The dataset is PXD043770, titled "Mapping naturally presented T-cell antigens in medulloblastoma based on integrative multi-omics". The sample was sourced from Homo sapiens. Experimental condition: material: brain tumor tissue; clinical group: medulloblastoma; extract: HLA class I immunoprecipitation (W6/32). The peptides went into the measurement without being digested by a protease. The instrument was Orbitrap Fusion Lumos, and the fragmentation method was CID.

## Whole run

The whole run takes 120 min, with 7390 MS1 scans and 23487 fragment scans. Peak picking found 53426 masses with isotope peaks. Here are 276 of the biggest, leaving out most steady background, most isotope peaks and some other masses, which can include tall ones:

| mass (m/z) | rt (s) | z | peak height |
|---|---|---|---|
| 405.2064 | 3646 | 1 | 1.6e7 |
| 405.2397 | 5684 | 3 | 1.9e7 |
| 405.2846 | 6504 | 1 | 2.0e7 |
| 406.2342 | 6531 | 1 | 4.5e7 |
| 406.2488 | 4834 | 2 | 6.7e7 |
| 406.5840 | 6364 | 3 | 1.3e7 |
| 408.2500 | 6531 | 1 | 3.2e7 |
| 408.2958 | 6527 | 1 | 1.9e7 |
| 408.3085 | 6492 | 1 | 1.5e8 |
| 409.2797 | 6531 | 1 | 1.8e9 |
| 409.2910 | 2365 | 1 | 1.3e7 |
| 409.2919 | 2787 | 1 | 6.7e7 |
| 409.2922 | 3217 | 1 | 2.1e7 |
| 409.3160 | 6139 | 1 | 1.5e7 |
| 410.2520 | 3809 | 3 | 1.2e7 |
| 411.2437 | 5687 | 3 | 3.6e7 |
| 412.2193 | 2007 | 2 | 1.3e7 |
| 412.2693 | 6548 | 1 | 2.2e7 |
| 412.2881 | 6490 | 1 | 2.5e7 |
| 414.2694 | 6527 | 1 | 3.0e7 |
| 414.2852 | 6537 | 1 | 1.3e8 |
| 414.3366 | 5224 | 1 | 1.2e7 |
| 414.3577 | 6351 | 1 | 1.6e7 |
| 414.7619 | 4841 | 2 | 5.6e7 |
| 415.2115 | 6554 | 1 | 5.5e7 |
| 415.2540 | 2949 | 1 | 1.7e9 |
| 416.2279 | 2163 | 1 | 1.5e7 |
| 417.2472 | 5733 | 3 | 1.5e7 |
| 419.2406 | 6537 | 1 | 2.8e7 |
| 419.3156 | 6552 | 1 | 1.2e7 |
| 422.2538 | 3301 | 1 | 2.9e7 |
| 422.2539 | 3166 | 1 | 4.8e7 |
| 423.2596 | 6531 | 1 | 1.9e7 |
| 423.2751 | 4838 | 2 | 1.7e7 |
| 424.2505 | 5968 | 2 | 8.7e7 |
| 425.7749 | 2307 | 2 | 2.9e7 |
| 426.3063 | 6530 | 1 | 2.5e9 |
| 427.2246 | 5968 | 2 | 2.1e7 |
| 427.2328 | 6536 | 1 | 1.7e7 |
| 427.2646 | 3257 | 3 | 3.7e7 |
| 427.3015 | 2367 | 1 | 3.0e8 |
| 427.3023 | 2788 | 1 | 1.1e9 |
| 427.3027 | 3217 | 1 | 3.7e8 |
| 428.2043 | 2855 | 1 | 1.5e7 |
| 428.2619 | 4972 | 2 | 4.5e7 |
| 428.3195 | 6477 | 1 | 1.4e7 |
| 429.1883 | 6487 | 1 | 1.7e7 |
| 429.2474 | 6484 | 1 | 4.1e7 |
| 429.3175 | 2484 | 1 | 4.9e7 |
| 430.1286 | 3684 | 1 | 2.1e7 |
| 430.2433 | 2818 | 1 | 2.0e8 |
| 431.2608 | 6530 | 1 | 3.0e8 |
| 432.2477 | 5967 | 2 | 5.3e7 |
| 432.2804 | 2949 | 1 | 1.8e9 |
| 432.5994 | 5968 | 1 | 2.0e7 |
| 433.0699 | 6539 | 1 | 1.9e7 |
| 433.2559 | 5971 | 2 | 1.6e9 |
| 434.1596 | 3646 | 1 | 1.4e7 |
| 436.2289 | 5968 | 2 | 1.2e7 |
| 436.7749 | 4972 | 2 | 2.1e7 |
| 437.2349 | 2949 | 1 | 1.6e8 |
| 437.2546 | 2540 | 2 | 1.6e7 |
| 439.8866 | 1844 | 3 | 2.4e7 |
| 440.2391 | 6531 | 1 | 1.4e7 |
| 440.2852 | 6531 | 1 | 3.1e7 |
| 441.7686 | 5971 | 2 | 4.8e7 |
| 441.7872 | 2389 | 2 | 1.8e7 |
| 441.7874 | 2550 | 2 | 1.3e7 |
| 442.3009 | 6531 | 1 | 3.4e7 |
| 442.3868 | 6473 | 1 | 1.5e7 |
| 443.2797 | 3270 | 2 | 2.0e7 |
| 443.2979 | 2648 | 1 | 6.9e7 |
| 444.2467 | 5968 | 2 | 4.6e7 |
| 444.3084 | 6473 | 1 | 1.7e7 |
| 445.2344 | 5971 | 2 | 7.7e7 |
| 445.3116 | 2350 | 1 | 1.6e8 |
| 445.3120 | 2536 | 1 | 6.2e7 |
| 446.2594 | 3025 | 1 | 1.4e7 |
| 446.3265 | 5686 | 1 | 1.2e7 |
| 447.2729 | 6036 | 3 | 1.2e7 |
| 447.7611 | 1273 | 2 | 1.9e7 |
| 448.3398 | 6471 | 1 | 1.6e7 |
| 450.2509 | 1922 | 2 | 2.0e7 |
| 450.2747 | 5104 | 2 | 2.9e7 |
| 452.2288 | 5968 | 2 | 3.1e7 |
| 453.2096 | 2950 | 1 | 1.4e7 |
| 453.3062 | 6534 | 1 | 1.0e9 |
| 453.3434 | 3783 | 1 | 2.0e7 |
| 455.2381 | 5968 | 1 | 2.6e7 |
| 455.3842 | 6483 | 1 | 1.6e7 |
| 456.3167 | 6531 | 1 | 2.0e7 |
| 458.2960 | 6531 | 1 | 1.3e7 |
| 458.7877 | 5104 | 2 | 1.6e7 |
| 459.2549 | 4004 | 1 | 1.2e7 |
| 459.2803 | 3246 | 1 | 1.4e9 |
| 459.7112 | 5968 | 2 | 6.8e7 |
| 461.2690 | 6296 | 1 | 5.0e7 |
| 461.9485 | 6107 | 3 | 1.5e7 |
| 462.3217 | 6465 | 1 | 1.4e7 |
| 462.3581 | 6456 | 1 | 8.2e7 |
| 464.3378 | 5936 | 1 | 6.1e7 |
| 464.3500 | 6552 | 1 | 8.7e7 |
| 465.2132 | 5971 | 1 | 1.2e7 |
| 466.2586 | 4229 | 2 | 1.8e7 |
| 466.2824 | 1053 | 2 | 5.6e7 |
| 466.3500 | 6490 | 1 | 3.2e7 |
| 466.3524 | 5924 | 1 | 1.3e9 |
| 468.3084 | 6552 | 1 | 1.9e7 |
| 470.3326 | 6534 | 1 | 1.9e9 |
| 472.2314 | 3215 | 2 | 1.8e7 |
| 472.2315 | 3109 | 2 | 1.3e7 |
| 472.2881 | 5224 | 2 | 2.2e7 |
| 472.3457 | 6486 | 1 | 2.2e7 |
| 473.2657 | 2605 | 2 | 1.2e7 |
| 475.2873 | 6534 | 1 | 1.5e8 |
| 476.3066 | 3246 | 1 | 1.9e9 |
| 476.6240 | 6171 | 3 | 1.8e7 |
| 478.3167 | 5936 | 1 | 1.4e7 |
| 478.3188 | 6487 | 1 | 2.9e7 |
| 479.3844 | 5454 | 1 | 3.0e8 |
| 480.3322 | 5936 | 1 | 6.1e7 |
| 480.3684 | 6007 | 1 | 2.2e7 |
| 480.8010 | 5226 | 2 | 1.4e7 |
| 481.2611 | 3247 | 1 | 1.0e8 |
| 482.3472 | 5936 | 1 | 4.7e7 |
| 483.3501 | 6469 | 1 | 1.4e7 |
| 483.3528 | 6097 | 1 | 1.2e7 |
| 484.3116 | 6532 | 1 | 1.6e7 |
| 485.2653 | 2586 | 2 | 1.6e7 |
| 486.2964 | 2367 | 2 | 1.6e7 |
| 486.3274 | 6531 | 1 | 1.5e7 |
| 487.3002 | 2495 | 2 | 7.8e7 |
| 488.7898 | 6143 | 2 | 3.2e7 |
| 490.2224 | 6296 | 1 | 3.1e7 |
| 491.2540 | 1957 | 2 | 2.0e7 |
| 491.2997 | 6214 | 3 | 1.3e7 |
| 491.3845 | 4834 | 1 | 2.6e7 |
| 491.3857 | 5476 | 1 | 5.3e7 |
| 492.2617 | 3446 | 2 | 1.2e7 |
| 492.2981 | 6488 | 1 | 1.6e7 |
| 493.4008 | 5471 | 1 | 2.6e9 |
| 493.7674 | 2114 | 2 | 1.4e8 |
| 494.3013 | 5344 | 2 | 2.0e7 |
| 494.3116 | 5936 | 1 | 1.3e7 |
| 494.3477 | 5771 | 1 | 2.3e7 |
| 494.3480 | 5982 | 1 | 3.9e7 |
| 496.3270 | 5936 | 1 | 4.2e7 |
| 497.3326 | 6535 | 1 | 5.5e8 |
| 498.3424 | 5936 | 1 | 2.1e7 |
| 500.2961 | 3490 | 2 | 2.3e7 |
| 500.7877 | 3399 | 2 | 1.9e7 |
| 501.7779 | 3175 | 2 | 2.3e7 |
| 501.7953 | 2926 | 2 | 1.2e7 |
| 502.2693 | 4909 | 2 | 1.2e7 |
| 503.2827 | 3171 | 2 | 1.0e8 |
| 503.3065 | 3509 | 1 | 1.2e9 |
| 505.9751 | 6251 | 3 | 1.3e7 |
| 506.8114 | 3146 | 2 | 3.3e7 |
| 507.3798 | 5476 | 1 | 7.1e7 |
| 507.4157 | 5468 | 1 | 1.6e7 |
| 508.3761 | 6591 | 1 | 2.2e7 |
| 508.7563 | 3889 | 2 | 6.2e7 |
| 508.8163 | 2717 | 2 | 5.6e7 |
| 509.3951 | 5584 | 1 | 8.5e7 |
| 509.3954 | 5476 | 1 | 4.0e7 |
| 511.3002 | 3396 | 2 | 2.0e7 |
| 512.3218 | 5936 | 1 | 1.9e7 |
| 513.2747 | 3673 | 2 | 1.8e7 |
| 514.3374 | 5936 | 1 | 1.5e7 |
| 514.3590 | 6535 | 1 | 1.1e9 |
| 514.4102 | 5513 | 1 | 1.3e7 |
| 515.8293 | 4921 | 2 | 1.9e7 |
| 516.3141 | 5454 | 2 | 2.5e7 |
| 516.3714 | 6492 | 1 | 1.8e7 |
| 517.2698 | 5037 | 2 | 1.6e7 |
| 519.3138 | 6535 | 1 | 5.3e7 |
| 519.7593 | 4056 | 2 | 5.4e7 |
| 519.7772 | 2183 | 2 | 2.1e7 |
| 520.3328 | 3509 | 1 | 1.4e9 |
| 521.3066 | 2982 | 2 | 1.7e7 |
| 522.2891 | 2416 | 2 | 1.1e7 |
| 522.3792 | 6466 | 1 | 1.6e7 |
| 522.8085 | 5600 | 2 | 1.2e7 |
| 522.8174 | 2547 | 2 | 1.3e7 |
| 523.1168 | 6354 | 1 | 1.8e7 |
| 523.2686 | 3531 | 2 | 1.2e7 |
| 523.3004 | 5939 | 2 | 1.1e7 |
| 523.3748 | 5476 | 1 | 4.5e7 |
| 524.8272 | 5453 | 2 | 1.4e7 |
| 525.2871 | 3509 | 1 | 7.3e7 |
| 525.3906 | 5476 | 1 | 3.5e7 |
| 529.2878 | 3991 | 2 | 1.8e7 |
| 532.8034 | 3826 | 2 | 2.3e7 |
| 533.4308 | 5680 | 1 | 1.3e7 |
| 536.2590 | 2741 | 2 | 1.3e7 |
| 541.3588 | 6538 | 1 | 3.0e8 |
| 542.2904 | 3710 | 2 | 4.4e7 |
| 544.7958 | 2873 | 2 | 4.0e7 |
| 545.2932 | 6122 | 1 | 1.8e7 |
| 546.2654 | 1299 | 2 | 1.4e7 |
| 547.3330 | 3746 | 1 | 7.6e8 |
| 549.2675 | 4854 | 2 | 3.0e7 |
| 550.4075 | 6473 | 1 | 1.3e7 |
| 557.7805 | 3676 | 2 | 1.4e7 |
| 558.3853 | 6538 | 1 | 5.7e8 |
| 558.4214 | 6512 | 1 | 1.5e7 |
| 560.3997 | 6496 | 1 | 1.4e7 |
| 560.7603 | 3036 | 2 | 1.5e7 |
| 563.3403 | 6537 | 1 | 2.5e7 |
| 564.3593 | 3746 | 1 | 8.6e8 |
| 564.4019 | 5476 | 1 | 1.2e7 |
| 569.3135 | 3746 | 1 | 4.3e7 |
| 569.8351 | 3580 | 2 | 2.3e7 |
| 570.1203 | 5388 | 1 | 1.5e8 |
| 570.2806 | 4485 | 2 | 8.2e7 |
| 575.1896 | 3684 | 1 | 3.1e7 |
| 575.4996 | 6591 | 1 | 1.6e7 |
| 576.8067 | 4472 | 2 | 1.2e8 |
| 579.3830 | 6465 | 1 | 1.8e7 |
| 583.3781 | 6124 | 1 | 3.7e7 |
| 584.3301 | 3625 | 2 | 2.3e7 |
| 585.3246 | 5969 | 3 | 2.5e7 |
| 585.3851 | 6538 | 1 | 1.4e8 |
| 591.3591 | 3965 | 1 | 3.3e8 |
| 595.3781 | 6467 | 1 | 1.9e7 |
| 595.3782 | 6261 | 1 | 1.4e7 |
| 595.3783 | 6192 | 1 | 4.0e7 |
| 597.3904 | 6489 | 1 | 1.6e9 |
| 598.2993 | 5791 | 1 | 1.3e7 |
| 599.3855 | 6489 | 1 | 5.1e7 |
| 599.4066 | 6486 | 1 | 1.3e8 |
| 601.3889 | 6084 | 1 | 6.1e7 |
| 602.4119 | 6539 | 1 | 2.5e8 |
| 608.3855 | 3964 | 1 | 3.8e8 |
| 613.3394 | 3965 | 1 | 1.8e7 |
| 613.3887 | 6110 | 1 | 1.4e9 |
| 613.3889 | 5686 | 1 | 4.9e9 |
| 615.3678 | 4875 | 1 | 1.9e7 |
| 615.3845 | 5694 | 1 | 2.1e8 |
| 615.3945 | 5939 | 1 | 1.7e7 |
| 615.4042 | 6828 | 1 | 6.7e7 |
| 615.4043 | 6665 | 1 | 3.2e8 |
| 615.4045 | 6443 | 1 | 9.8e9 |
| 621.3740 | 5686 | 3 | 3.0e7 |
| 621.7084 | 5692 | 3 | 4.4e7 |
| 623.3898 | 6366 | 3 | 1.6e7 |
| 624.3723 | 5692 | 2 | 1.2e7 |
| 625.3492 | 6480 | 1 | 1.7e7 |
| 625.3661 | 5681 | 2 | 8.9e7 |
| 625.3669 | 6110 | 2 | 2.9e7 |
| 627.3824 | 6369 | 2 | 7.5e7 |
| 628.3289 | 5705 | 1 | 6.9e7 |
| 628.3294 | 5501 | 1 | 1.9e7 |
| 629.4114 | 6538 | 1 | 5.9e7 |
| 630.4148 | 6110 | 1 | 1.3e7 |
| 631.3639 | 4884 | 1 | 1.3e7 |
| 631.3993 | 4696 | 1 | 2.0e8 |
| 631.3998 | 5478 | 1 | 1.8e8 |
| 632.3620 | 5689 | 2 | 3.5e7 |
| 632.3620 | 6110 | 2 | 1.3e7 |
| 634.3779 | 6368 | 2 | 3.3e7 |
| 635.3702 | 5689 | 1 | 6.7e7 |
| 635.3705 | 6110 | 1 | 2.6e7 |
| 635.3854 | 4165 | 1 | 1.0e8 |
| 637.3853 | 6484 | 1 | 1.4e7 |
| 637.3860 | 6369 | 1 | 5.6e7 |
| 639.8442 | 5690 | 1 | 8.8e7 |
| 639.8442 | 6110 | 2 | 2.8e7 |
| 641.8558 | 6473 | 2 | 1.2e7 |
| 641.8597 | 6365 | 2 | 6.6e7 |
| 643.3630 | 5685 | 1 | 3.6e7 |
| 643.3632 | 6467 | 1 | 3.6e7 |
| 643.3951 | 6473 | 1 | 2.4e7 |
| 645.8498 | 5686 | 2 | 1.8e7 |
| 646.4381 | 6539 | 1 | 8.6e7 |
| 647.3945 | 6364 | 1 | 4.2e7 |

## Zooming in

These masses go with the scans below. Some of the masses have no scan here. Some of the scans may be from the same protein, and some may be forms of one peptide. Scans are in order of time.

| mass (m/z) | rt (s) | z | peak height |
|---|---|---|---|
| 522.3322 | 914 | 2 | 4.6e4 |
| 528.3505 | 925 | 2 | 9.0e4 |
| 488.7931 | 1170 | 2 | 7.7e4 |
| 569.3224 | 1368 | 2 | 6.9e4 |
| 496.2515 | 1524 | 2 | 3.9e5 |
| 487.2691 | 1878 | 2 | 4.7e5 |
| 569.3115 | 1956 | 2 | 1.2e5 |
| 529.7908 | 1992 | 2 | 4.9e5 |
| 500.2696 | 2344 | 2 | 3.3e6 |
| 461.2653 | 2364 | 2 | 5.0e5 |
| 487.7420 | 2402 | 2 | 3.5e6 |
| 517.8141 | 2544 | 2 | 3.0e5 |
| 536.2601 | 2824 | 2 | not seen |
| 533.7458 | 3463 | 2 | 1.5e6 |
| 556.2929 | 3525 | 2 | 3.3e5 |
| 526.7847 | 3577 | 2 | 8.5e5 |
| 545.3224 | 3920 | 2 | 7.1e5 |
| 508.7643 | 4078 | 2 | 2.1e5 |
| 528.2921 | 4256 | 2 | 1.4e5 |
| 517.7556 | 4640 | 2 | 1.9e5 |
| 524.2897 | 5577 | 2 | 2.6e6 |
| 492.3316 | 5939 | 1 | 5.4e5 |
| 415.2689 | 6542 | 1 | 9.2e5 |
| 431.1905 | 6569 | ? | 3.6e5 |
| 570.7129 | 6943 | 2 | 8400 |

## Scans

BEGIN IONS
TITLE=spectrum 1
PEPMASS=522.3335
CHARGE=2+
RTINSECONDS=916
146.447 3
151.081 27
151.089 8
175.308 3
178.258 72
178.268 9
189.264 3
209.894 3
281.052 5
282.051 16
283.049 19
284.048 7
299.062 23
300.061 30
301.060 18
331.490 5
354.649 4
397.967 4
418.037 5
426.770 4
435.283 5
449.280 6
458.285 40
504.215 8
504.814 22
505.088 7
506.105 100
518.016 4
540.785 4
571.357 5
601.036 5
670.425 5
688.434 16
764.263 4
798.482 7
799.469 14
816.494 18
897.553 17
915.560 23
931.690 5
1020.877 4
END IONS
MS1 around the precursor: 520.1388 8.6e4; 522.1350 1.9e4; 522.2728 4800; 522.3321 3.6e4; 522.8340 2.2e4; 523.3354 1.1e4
Ions assigned: 449.280 is b8 2+; 458.285 is y8 2+; 571.357 is b5; 670.425 is b6; 688.434 is y6; 798.482 is y7-H2O; 799.469 is y7-NH3; 816.494 is y7; 897.553 is b8; 915.560 is y8
Candidate sequences:
1. KVQSKVNLK (confident)

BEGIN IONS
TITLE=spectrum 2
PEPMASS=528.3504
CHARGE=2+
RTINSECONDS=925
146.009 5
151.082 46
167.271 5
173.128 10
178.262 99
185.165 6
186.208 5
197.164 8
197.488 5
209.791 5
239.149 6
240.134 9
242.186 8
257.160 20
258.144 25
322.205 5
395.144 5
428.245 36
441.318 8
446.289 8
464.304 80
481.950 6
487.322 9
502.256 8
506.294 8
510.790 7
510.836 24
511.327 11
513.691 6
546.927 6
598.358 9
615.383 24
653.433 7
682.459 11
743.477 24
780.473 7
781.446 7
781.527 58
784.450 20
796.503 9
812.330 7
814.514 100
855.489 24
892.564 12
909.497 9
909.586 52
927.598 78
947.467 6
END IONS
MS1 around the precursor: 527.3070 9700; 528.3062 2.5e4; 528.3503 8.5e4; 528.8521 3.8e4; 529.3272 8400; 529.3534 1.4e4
Ions assigned: 242.186 is b2; 257.160 is y2-H2O; 258.144 is y2-NH3; 441.318 is b4; 446.289 is b8-H2O 2+; 464.304 is y8 2+; 487.322 is y4; 598.358 is y5-NH3; 615.383 is y5; 682.459 is b6; 743.477 is y6; 781.527 is b7; 814.514 is y7; 892.564 is b8-NH3; 909.586 is b8; 927.598 is y8
Candidate sequences:
1. KIAKQIVQK (confident)

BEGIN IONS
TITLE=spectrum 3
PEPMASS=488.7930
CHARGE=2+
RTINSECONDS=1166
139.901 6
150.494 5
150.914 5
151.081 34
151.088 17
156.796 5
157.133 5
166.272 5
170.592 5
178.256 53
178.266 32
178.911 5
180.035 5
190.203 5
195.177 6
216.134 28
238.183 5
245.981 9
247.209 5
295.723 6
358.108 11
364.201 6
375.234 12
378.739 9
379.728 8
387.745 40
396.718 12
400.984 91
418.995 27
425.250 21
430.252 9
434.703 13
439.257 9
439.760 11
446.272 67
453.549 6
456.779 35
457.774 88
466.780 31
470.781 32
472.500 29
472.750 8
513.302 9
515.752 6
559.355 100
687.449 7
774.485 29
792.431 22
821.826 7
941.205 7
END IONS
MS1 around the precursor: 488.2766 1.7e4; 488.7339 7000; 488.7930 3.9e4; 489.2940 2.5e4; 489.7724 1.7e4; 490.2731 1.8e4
Ions assigned: 375.234 is y3; 378.739 is y7-H2O 2+; 379.728 is b7 2+; 387.745 is y7 2+; 430.252 is b8 2+; 446.272 is y4; 513.302 is b5-H2O; 559.355 is y5; 687.449 is y6; 774.485 is y7
Candidate sequences:
1. TTSKIARTV (confident)

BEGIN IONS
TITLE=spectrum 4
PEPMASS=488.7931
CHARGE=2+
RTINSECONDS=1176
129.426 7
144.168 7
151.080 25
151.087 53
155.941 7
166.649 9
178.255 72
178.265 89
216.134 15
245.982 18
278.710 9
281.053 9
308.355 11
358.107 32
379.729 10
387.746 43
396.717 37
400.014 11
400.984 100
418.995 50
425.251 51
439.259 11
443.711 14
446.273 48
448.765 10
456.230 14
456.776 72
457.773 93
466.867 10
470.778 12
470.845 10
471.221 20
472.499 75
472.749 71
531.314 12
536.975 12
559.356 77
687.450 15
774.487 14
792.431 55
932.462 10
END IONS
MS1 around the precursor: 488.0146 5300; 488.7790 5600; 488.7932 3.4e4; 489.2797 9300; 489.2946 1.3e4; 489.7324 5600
The same precursor as scan 3 and at about the same time. Shared peaks include that scan's b7 2+, y4, y5, y6, y7 and y7 2+.
Ions assigned: 379.729 is b7 2+; 387.746 is y7 2+; 446.273 is y4; 531.314 is b5; 559.356 is y5; 687.450 is y6; 774.487 is y7
Candidate sequences:
1. TTSKIARTV (confident)

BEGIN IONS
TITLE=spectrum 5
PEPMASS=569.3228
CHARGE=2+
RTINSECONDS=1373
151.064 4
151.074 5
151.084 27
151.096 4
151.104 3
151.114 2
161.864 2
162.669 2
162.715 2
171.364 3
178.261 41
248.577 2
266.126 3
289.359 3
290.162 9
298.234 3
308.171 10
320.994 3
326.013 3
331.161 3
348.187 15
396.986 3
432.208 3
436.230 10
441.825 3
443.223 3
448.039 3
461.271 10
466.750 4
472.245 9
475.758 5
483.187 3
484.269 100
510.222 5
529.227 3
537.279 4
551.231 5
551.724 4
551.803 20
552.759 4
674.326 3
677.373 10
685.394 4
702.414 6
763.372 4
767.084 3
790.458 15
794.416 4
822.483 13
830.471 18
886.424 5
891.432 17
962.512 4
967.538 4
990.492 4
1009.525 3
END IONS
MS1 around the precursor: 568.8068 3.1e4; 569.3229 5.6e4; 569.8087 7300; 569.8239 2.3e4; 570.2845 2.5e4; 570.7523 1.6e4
Ions assigned: 266.126 is HQ internal; 290.162 is b3-H2O; 308.171 is b3; 331.161 is y3-NH3; 348.187 is y3; 436.230 is b4; 461.271 is y4; 475.758 is y8-NH3 2+; 484.269 is y8 2+; 677.373 is b6; 685.394 is y6-NH3; 702.414 is y6; 790.458 is b7; 830.471 is y7; 967.538 is y8
Candidate sequences:
1. AVHQQILSNK (confident)

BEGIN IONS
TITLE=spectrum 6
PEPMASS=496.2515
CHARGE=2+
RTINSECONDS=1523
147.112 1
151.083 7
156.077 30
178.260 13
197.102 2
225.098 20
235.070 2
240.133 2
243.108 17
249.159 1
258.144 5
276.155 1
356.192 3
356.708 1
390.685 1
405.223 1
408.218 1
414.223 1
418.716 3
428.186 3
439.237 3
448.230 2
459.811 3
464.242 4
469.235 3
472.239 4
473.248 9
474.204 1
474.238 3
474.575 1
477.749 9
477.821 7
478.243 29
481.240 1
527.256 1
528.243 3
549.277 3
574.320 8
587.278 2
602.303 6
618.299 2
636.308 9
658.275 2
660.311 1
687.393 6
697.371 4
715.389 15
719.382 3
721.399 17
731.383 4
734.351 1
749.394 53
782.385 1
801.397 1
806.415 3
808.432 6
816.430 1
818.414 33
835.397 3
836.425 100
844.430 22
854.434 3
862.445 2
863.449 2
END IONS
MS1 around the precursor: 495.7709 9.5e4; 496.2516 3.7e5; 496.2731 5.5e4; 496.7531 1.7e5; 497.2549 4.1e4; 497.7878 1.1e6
Ions assigned: 156.077 is y1; 225.098 is y2-H2O; 240.133 is GSL-H2O internal; 243.108 is y2; 258.144 is GSL internal; 356.192 is y3; 405.223 is b3; 418.716 is b8 2+; 549.277 is b5; 587.278 is y6; 618.299 is b6-H2O; 636.308 is b6; 721.399 is a7; 731.383 is b7-H2O; 734.351 is y7; 749.394 is b7; 808.432 is a8; 818.414 is b8-H2O; 835.397 is y8; 836.425 is b8
Candidate sequences:
1. RTFSGSLSH (confident)
Likely interfering peptide: RAYGPGLEK (2+), giving 147.112 is y1; 276.155 is y2; 448.230 is b4; 602.303 is b6; 715.389 is b7; 844.430 is b8

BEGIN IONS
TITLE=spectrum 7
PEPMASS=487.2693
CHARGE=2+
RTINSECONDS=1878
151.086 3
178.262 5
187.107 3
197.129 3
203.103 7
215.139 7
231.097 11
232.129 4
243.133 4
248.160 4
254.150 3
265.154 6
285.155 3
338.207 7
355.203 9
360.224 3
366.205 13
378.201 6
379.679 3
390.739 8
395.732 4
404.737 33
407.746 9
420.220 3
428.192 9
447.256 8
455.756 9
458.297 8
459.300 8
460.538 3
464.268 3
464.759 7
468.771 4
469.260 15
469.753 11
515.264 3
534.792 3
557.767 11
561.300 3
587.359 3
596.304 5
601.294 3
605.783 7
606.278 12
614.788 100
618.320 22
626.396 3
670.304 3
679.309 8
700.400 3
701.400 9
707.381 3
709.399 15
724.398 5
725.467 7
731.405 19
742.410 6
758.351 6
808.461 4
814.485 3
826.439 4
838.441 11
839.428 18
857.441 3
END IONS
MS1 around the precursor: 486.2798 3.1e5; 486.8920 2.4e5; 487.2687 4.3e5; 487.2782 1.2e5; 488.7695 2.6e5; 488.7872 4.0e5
Ions assigned: 215.139 is a2; 232.129 is y2; 243.133 is b2; 285.155 is IGN internal; 338.207 is b3-H2O; 360.224 is y3; 366.205 is y7 2+; 420.220 is b8-NH3 2+; 447.256 is y4; 561.300 is y5; 596.304 is b6-H2O; 601.294 is y6-NH3; 618.320 is y6; 724.398 is b7-H2O; 731.405 is y7; 742.410 is b7; 838.441 is b8-H2O; 839.428 is b8-NH3
Candidate sequences:
1. EIIGNSKNV (confident)

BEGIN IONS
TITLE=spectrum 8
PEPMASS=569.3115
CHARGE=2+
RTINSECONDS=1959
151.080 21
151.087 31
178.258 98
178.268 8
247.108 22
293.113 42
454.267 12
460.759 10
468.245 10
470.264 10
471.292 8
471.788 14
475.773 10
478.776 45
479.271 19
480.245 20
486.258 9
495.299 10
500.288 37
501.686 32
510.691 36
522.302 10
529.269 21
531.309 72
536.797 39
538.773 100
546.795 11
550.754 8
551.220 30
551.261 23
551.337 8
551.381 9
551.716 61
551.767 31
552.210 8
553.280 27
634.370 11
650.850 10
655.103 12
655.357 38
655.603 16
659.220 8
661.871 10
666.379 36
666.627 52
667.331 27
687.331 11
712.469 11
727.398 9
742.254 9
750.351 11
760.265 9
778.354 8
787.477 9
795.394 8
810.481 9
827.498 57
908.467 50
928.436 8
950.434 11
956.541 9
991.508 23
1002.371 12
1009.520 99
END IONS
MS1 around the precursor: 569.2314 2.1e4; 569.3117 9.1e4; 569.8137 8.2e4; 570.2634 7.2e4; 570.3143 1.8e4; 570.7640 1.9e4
Ions assigned: 293.113 is y2-H2O; 454.267 is b4-NH3; 470.264 is b8-NH3 2+; 471.292 is b4; 478.776 is b8 2+; 486.258 is KLDE internal; 667.331 is y5; 712.469 is b6; 778.354 is y6-NH3; 795.394 is y6; 810.481 is b7-NH3; 827.498 is b7; 908.467 is y7; 956.541 is b8; 991.508 is y8-H2O; 1009.520 is y8
Candidate sequences:
1. KTLQKLDEY (confident)

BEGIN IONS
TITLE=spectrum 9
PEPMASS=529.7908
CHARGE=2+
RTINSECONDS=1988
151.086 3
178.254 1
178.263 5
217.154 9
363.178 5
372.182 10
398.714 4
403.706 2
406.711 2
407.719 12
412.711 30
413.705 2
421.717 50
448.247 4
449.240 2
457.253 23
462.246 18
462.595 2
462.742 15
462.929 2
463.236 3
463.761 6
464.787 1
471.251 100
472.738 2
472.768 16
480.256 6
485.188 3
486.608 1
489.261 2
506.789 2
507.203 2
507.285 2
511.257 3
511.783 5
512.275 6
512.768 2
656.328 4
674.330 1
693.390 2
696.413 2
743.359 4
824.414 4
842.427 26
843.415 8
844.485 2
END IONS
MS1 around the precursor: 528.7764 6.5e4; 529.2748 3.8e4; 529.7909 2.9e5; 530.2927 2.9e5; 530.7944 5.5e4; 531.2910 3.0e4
Ions assigned: 217.154 is y2; 363.178 is b6-H2O 2+; 372.182 is b6 2+; 412.711 is b7-H2O 2+; 421.717 is b7 2+; 462.246 is b8-H2O 2+; 462.742 is b8-NH3 2+; 463.761 is y8-H2O 2+; 471.251 is b8 2+; 472.768 is y8 2+; 656.328 is b5; 696.413 is y6; 743.359 is b6; 824.414 is b7-H2O; 842.427 is b7
Candidate sequences:
1. NTFRHSVVV (confident)

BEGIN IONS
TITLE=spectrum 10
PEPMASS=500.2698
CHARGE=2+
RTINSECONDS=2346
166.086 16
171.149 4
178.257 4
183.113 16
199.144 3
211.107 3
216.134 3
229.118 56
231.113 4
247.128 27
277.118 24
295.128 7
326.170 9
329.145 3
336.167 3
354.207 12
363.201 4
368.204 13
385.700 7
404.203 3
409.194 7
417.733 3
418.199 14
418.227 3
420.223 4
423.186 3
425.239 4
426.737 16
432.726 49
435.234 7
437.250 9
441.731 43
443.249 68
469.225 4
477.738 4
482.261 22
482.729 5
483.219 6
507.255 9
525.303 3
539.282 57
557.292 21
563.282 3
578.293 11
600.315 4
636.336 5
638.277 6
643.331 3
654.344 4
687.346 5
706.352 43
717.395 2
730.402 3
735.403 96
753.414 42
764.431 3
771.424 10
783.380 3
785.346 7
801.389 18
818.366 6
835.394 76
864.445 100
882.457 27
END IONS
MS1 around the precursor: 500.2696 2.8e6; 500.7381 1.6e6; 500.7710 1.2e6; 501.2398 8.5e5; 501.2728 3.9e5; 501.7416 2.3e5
Ions assigned: 211.107 is b2-H2O; 229.118 is b2; 247.128 is y2; 326.170 is EPV internal; 368.204 is b7-H2O 2+; 425.239 is y4-H2O; 432.726 is b8-H2O 2+; 441.731 is b8 2+; 443.249 is y4; 539.282 is b5-H2O; 557.292 is b5; 636.336 is b6-H2O; 643.331 is y6; 654.344 is b6; 735.403 is b7-H2O; 753.414 is b7; 771.424 is y7; 864.445 is b8-H2O; 882.457 is b8
Candidate sequences:
1. EVKAEPVEV (confident)
Likely interfering peptide: KSFGSAQEF (2+), giving 166.086 is y1; 216.134 is b2; 295.128 is y2; 363.201 is b3; 420.223 is b4; 423.186 is y3; 507.255 is b5; 578.293 is b6; 638.277 is y6; 706.352 is b7; 785.346 is y7; 835.394 is b8

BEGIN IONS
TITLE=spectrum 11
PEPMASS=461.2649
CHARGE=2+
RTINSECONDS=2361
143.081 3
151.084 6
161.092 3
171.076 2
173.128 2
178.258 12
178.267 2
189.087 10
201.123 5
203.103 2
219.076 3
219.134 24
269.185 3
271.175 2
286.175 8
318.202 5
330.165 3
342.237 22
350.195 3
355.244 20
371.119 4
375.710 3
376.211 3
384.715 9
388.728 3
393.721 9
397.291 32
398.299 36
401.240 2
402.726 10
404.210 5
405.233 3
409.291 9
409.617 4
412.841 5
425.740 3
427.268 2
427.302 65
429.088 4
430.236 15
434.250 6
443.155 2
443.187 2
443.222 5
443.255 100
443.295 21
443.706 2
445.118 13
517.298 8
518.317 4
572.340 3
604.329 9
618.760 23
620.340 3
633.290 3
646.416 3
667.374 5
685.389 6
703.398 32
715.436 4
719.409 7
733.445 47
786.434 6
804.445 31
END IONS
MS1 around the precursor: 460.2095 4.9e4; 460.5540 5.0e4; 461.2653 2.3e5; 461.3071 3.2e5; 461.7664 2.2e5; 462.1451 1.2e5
Ions assigned: 161.092 is a2; 171.076 is b2-H2O; 189.087 is b2; 201.123 is y2-H2O; 219.134 is y2; 318.202 is y3; 393.721 is b8-H2O 2+; 401.240 is ISVT internal; 402.726 is b8 2+; 404.210 is b4; 405.233 is y4; 517.298 is b5; 518.317 is y5; 604.329 is b6; 646.416 is y6; 685.389 is b7-H2O; 703.398 is b7; 715.436 is y7-H2O; 733.445 is y7; 786.434 is b8-H2O; 804.445 is b8
Candidate sequences:
1. STSKISVTV (confident)

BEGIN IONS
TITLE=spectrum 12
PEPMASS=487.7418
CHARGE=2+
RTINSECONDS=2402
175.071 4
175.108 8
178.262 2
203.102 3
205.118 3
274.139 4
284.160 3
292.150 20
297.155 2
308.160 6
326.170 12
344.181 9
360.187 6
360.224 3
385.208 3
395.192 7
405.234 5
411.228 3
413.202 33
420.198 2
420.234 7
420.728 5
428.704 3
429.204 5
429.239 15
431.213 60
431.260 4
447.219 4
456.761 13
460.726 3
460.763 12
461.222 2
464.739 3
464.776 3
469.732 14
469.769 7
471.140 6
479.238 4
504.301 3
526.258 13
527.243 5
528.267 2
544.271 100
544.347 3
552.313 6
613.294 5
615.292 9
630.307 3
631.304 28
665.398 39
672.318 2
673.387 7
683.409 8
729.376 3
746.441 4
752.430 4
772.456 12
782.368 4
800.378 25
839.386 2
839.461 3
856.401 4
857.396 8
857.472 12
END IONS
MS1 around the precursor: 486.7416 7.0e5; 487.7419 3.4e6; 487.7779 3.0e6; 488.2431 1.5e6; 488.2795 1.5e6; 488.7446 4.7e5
Ions assigned: 175.108 is y2; 203.102 is a2; 326.170 is b3-H2O; 344.181 is b3; 360.187 is y4; 385.208 is ISPS internal; 413.202 is b4-H2O; 429.204 is y5-H2O; 431.213 is b4; 447.219 is y5; 526.258 is y6-H2O; 527.243 is y6-NH3; 528.267 is b5; 544.271 is y6; 613.294 is y7-H2O; 615.292 is b6; 631.304 is y7; 672.318 is b7; 782.368 is b8-H2O; 800.378 is b8; 839.386 is b9-H2O; 857.396 is b9
Candidate sequences:
1. ETISPSGQGV (confident)
Likely interfering peptide: EVNKVISSV (2+), giving 205.118 is y2; 292.150 is y3; 405.234 is y4; 504.301 is y5; 683.409 is b6; 746.441 is y7; 857.472 is b8

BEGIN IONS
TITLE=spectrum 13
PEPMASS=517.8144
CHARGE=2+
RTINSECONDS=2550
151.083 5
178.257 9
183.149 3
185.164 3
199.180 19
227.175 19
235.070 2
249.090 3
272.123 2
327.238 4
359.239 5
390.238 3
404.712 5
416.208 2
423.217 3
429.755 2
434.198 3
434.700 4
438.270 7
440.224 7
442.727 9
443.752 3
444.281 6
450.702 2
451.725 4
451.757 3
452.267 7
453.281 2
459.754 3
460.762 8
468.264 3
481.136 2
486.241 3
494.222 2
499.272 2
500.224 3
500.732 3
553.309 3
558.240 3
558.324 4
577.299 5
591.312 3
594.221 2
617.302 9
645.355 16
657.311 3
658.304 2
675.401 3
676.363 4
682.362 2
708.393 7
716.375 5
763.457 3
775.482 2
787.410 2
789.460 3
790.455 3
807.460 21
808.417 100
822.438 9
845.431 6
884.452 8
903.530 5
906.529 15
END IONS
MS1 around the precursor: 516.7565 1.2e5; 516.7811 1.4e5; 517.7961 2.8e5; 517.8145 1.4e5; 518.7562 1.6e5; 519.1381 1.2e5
Ions assigned: 227.175 is y2-H2O; 327.238 is b3; 390.238 is y3-H2O; 443.752 is b8-NH3 2+; 452.267 is b8 2+; 708.393 is y6; 807.460 is y7; 903.530 is b8; 906.529 is y8
Candidate sequences:
1. KVVGKDYLL (confident)

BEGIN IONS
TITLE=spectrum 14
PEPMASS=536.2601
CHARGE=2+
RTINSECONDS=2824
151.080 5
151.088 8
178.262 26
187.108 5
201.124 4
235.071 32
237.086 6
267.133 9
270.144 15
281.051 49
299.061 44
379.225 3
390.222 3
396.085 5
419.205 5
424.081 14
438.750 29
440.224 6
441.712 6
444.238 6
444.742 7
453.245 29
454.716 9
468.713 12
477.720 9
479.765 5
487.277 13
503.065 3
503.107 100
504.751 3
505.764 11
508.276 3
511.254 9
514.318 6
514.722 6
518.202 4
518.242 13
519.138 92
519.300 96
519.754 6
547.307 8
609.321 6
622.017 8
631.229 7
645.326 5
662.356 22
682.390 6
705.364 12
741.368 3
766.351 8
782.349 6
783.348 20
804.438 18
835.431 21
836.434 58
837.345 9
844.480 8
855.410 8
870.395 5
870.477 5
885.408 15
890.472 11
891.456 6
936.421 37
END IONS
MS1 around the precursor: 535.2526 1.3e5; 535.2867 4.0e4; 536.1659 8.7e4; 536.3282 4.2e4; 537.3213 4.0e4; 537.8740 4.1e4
Ions assigned: none
Candidate sequences: not identified

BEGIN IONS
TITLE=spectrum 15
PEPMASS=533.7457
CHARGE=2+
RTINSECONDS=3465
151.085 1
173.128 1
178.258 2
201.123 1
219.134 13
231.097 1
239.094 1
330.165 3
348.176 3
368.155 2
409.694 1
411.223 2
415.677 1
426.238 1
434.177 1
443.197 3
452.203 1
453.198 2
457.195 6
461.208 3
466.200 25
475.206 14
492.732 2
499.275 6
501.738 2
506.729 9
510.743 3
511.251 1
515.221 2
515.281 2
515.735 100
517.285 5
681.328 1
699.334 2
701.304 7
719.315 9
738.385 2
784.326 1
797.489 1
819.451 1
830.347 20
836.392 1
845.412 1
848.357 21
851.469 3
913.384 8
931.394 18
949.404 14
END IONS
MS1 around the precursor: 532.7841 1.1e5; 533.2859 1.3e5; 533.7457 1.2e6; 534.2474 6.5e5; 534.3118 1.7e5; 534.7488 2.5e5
Ions assigned: 201.123 is y2-H2O; 219.134 is y2; 231.097 is b2; 330.165 is y3-H2O; 348.176 is y3; 368.155 is b3; 409.694 is y7-H2O 2+; 415.677 is b7-H2O 2+; 466.200 is b8-H2O 2+; 475.206 is b8 2+; 515.221 is b4; 681.328 is y6-H2O; 699.334 is y6; 701.304 is b6-H2O; 719.315 is b6; 830.347 is b7-H2O; 836.392 is y7; 848.357 is b7; 931.394 is b8-H2O; 949.404 is b8
Candidate sequences:
1. ETHFGFETV (confident)

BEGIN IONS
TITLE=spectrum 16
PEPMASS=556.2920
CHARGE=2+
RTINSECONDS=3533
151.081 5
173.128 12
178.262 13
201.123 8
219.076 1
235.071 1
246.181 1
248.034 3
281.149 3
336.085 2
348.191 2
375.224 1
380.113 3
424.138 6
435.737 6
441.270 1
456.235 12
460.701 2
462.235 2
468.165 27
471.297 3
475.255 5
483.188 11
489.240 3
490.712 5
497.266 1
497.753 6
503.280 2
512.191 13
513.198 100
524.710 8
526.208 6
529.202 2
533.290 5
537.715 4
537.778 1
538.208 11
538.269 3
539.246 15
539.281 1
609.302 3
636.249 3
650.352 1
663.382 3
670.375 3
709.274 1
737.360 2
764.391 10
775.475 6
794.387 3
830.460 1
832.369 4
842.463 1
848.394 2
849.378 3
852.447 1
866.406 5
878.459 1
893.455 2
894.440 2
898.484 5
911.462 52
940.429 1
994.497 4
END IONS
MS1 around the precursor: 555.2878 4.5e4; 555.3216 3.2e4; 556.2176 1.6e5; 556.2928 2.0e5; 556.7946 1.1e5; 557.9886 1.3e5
Ions assigned: 173.128 is a2; 201.123 is b2; 246.181 is y2; 348.191 is b3; 375.224 is y3; 456.235 is y7 2+; 462.235 is b4; 489.240 is b8-NH3 2+; 497.753 is b8 2+; 503.280 is y4; 609.302 is b5; 650.352 is y5; 737.360 is b6; 764.391 is y6; 848.394 is b7-H2O; 849.378 is b7-NH3; 866.406 is b7; 893.455 is y7-H2O; 894.440 is y7-NH3; 911.462 is y7; 994.497 is b8
Candidate sequences:
1. TVFNFQEKV (confident)

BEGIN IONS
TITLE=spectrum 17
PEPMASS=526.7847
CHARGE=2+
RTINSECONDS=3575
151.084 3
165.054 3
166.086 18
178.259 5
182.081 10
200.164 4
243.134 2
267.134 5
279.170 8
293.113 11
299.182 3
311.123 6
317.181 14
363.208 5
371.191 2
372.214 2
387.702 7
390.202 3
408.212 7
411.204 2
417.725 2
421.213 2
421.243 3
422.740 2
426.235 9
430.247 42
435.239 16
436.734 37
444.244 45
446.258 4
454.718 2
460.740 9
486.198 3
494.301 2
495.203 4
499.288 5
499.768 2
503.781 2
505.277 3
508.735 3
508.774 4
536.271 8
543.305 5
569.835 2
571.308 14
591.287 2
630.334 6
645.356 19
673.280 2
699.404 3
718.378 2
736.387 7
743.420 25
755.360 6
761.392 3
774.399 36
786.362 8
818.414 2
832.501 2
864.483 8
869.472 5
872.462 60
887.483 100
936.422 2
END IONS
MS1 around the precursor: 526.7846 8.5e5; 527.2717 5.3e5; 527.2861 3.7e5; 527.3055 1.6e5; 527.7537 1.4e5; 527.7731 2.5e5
Ions assigned: 166.086 is y1; 243.134 is EL internal; 279.170 is y2; 317.181 is b3; 371.191 is LQE internal; 387.702 is b7 2+; 390.202 is y3-H2O; 408.212 is y3; 435.239 is b8-H2O 2+; 444.244 is b8 2+; 499.288 is b5-H2O; 536.271 is y4; 645.356 is b6; 718.378 is y6-H2O; 736.387 is y6; 774.399 is b7; 864.483 is y7; 869.472 is b8-H2O; 887.483 is b8
Candidate sequences:
1. STKSLQELF (confident)
Likely interfering peptide: RAAPFSLEY (2+), giving 182.081 is y1; 299.182 is b3; 311.123 is y2; 543.305 is b5; 630.334 is b6; 743.420 is b7; 755.360 is y6; 872.462 is b8

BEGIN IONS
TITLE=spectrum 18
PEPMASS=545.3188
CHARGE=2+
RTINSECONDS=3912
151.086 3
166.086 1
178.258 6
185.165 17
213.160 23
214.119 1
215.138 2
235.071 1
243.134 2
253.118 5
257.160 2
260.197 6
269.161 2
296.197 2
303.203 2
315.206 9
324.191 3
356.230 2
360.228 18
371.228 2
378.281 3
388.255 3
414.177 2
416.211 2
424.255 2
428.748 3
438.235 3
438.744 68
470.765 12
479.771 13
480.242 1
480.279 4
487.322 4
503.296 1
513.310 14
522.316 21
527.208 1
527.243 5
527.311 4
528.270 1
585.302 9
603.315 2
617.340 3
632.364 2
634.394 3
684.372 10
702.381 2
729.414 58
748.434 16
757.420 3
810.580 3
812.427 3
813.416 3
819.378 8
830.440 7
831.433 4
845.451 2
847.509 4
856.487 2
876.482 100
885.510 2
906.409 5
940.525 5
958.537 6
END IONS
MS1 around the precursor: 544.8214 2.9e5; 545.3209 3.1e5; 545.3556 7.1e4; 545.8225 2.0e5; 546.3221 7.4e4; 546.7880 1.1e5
Ions assigned: 215.138 is a2; 243.134 is b2; 260.197 is y2; 324.191 is b3-H2O; 356.230 is VQK internal; 371.228 is y3-NH3; 388.255 is y3; 424.255 is y7 2+; 438.235 is b4-H2O; 470.765 is b8-H2O 2+; 479.771 is b8 2+; 487.322 is y4; 503.296 is FVQK internal; 585.302 is b5-H2O; 603.315 is b5; 634.394 is y5; 684.372 is b6-H2O; 702.381 is b6; 748.434 is y6; 812.427 is b7-H2O; 813.416 is b7-NH3; 830.440 is b7; 847.509 is y7; 940.525 is b8-H2O; 958.537 is b8
Candidate sequences:
1. EIVNFVQKI (confident)
Likely interfering peptide: LVFPSEIVGK (2+), giving 213.160 is b2; 303.203 is y3; 360.228 is b3; 632.364 is y6; 729.414 is y7; 876.482 is y8; 885.510 is b8

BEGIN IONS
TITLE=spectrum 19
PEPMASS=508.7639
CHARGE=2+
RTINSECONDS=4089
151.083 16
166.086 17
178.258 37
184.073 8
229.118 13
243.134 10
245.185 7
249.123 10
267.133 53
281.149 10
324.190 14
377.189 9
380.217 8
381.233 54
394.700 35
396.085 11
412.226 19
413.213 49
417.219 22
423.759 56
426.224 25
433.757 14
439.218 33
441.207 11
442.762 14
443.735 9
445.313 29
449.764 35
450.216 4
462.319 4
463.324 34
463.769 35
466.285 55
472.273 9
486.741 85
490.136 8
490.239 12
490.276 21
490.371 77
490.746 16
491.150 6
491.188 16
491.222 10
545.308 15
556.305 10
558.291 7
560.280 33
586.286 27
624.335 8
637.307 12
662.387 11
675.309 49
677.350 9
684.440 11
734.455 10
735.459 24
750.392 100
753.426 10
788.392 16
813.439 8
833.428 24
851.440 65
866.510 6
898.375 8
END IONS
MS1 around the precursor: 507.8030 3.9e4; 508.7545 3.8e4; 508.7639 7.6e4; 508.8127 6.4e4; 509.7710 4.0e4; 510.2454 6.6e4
Ions assigned: 166.086 is y1; 249.123 is y2-H2O; 267.133 is y2; 380.217 is y3; 417.219 is b8-H2O 2+; 426.224 is b8 2+; 490.239 is b5; 624.335 is y5; 637.307 is b6; 750.392 is b7; 833.428 is b8-H2O; 851.440 is b8
Candidate sequences:
1. GTHPPFITF (probable)
2. GTHPPFLTF (unlikely)
I/L variants: identical fragment masses.

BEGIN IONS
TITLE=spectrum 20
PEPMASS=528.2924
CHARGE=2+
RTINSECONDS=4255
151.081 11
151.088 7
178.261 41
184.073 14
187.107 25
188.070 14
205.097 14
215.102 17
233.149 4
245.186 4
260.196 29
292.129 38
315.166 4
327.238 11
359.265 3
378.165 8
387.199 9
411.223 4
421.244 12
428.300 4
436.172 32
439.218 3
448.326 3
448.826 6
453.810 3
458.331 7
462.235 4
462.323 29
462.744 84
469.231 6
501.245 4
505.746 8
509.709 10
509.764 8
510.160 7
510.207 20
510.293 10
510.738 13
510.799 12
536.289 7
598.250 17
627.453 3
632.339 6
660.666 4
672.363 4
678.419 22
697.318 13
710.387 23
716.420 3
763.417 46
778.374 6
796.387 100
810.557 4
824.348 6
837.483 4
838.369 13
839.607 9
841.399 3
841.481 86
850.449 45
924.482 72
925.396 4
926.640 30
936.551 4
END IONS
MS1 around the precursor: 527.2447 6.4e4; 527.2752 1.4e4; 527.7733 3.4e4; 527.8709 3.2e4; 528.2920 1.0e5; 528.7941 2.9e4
Ions assigned: 187.107 is a2; 215.102 is b2; 260.196 is y2; 327.238 is VVK internal; 359.265 is y3; 378.165 is b3; 421.244 is y7 2+; 458.331 is y4; 462.744 is b8 2+; 598.250 is b5; 678.419 is y6; 697.318 is b6; 778.374 is b7-H2O; 796.387 is b7; 841.481 is y7; 924.482 is b8
Candidate sequences:
1. DVYGYVVKL (confident)
Likely interfering peptide: KM[Oxidation]FIGGLSW (2+), giving 205.097 is y1; 292.129 is y2; 462.235 is y4; 536.289 is b4; 632.339 is y6; 763.417 is b7; 850.449 is b8

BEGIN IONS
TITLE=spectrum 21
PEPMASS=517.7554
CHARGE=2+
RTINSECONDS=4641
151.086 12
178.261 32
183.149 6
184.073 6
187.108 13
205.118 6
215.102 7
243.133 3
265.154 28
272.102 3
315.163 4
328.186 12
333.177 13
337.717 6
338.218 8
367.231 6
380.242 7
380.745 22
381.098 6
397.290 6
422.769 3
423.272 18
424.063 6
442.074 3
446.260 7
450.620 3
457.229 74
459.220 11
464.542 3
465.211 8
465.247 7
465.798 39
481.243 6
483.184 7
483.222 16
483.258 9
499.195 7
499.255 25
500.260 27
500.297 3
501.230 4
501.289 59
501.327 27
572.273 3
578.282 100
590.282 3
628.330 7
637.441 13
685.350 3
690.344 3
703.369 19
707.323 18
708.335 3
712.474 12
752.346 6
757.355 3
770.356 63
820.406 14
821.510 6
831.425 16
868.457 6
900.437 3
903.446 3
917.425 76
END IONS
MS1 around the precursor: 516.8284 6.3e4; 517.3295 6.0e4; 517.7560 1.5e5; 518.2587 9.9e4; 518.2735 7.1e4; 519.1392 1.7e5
Ions assigned: 187.108 is a2; 215.102 is b2; 243.133 is IE internal; 265.154 is y2; 328.186 is b3; 457.229 is b4; 578.282 is y5; 707.323 is y6; 752.346 is b7-H2O; 770.356 is b7; 820.406 is y7; 917.425 is b8
Candidate sequences:
1. DVIEPSEFV (confident)

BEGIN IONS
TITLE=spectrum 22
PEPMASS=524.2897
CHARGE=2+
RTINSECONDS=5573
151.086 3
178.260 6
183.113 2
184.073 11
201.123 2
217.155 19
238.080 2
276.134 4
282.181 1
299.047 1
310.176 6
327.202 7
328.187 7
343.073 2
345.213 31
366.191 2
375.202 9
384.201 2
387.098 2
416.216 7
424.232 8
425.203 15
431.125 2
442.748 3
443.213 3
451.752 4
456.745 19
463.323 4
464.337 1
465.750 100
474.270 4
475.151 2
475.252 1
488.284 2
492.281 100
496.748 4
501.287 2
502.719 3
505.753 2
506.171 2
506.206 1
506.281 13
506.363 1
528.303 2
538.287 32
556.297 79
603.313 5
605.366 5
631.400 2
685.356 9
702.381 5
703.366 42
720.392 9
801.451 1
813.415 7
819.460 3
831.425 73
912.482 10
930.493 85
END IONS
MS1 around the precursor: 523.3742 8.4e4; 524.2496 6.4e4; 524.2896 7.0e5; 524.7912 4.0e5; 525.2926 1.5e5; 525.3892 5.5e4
Ions assigned: 201.123 is a2; 217.155 is y2; 276.134 is FQ internal; 310.176 is b3-H2O; 327.202 is y3-H2O; 328.187 is b3; 345.213 is y3; 375.202 is FQV internal; 425.203 is b4-H2O; 443.213 is b4; 474.270 is y4-H2O; 475.252 is y4-NH3; 488.284 is IFQV internal; 492.281 is y4; 528.303 is a5; 538.287 is b5-H2O; 556.297 is b5; 605.366 is y5; 685.356 is b6-H2O; 702.381 is y6-H2O; 703.366 is b6; 720.392 is y6; 801.451 is y7-H2O; 813.415 is b7-H2O; 819.460 is y7; 831.425 is b7; 912.482 is b8-H2O; 930.493 is b8
Candidate sequences:
1. EVVDIFQVV (confident)

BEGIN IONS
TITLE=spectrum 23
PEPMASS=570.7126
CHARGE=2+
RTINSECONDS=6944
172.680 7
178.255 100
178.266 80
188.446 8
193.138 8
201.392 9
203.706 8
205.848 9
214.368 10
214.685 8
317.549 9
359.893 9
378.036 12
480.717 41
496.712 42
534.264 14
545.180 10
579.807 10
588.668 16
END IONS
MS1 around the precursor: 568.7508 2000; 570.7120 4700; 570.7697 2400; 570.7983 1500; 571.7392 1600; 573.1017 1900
Ions assigned: none
Candidate sequences: unassigned

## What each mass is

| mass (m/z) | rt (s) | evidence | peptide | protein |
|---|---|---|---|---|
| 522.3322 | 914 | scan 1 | KVQSKVNLK | DYNC1H1 |
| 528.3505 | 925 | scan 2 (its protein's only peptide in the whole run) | KIAKQIVQK | UBE2G2 (rests on one peptide) |
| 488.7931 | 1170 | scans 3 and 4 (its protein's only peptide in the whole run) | TTSKIARTV | DDHD1 (rests on one peptide) |
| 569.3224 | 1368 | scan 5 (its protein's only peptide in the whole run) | AVHQQILSNK | NME6 (rests on one peptide) |
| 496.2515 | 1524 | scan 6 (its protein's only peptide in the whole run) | RTFSGSLSH | CDK12 (rests on one peptide) |
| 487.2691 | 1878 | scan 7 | EIIGNSKNV | DYNC1H1 |
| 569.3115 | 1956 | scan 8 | KTLQKLDEY | CLIC4 |
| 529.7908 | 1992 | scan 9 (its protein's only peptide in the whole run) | NTFRHSVVV | TP53 (rests on one peptide) |
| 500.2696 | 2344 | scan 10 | EVKAEPVEV | PARP1 |
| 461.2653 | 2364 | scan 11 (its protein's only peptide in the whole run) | STSKISVTV | C19orf47 (rests on one peptide) |
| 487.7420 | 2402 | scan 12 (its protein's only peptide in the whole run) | ETISPSGQGV | F8A1 (rests on one peptide) |
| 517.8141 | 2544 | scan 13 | KVVGKDYLL | CAPZB |
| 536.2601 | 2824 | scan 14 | unknown | - |
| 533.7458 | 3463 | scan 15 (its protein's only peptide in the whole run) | ETHFGFETV | COQ5 (rests on one peptide) |
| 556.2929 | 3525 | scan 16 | TVFNFQEKV | DYNC1H1 |
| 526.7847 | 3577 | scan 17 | STKSLQELF | PARP1 |
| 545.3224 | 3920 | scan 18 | EIVNFVQKI | CARS1 |
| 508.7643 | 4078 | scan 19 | GTHPPFITF | CLIC4 (or a close relative) |
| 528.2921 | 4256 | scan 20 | DVYGYVVKL | PTPRC |
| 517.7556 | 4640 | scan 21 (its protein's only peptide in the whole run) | DVIEPSEFV | PPP2R5C (rests on one peptide) |
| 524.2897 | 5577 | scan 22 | EVVDIFQVV | PTPRC |
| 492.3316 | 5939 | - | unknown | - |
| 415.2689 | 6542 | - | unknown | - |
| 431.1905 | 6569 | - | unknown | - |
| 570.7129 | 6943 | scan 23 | unknown | - |

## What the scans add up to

- Scans 1, 7 and 16: 3 peptides of Cytoplasmic dynein 1 heavy chain 1 (DYNC1H1, Q14204). These scans cover residues 839-847, 1111-1119 and 1639-1647 of its 4646 residues.
- Scans 8 and 19: 2 peptides of Chloride intracellular channel protein 4 (CLIC4, Q9Y696). These scans cover residues 72-80 and 146-154 of its 253 residues. 1 of the peptides could also come from a close relative.
- Scans 10 and 17: 2 peptides of Poly [ADP-ribose] polymerase 1 (PARP1, P09874). These scans cover residues 465-473 and 484-492 of its 1014 residues.
- Scans 20 and 22: 2 peptides of Receptor-type tyrosine-protein phosphatase C (PTPRC, P08575). These scans cover residues 880-888 and 1193-1201 of its 1306 residues.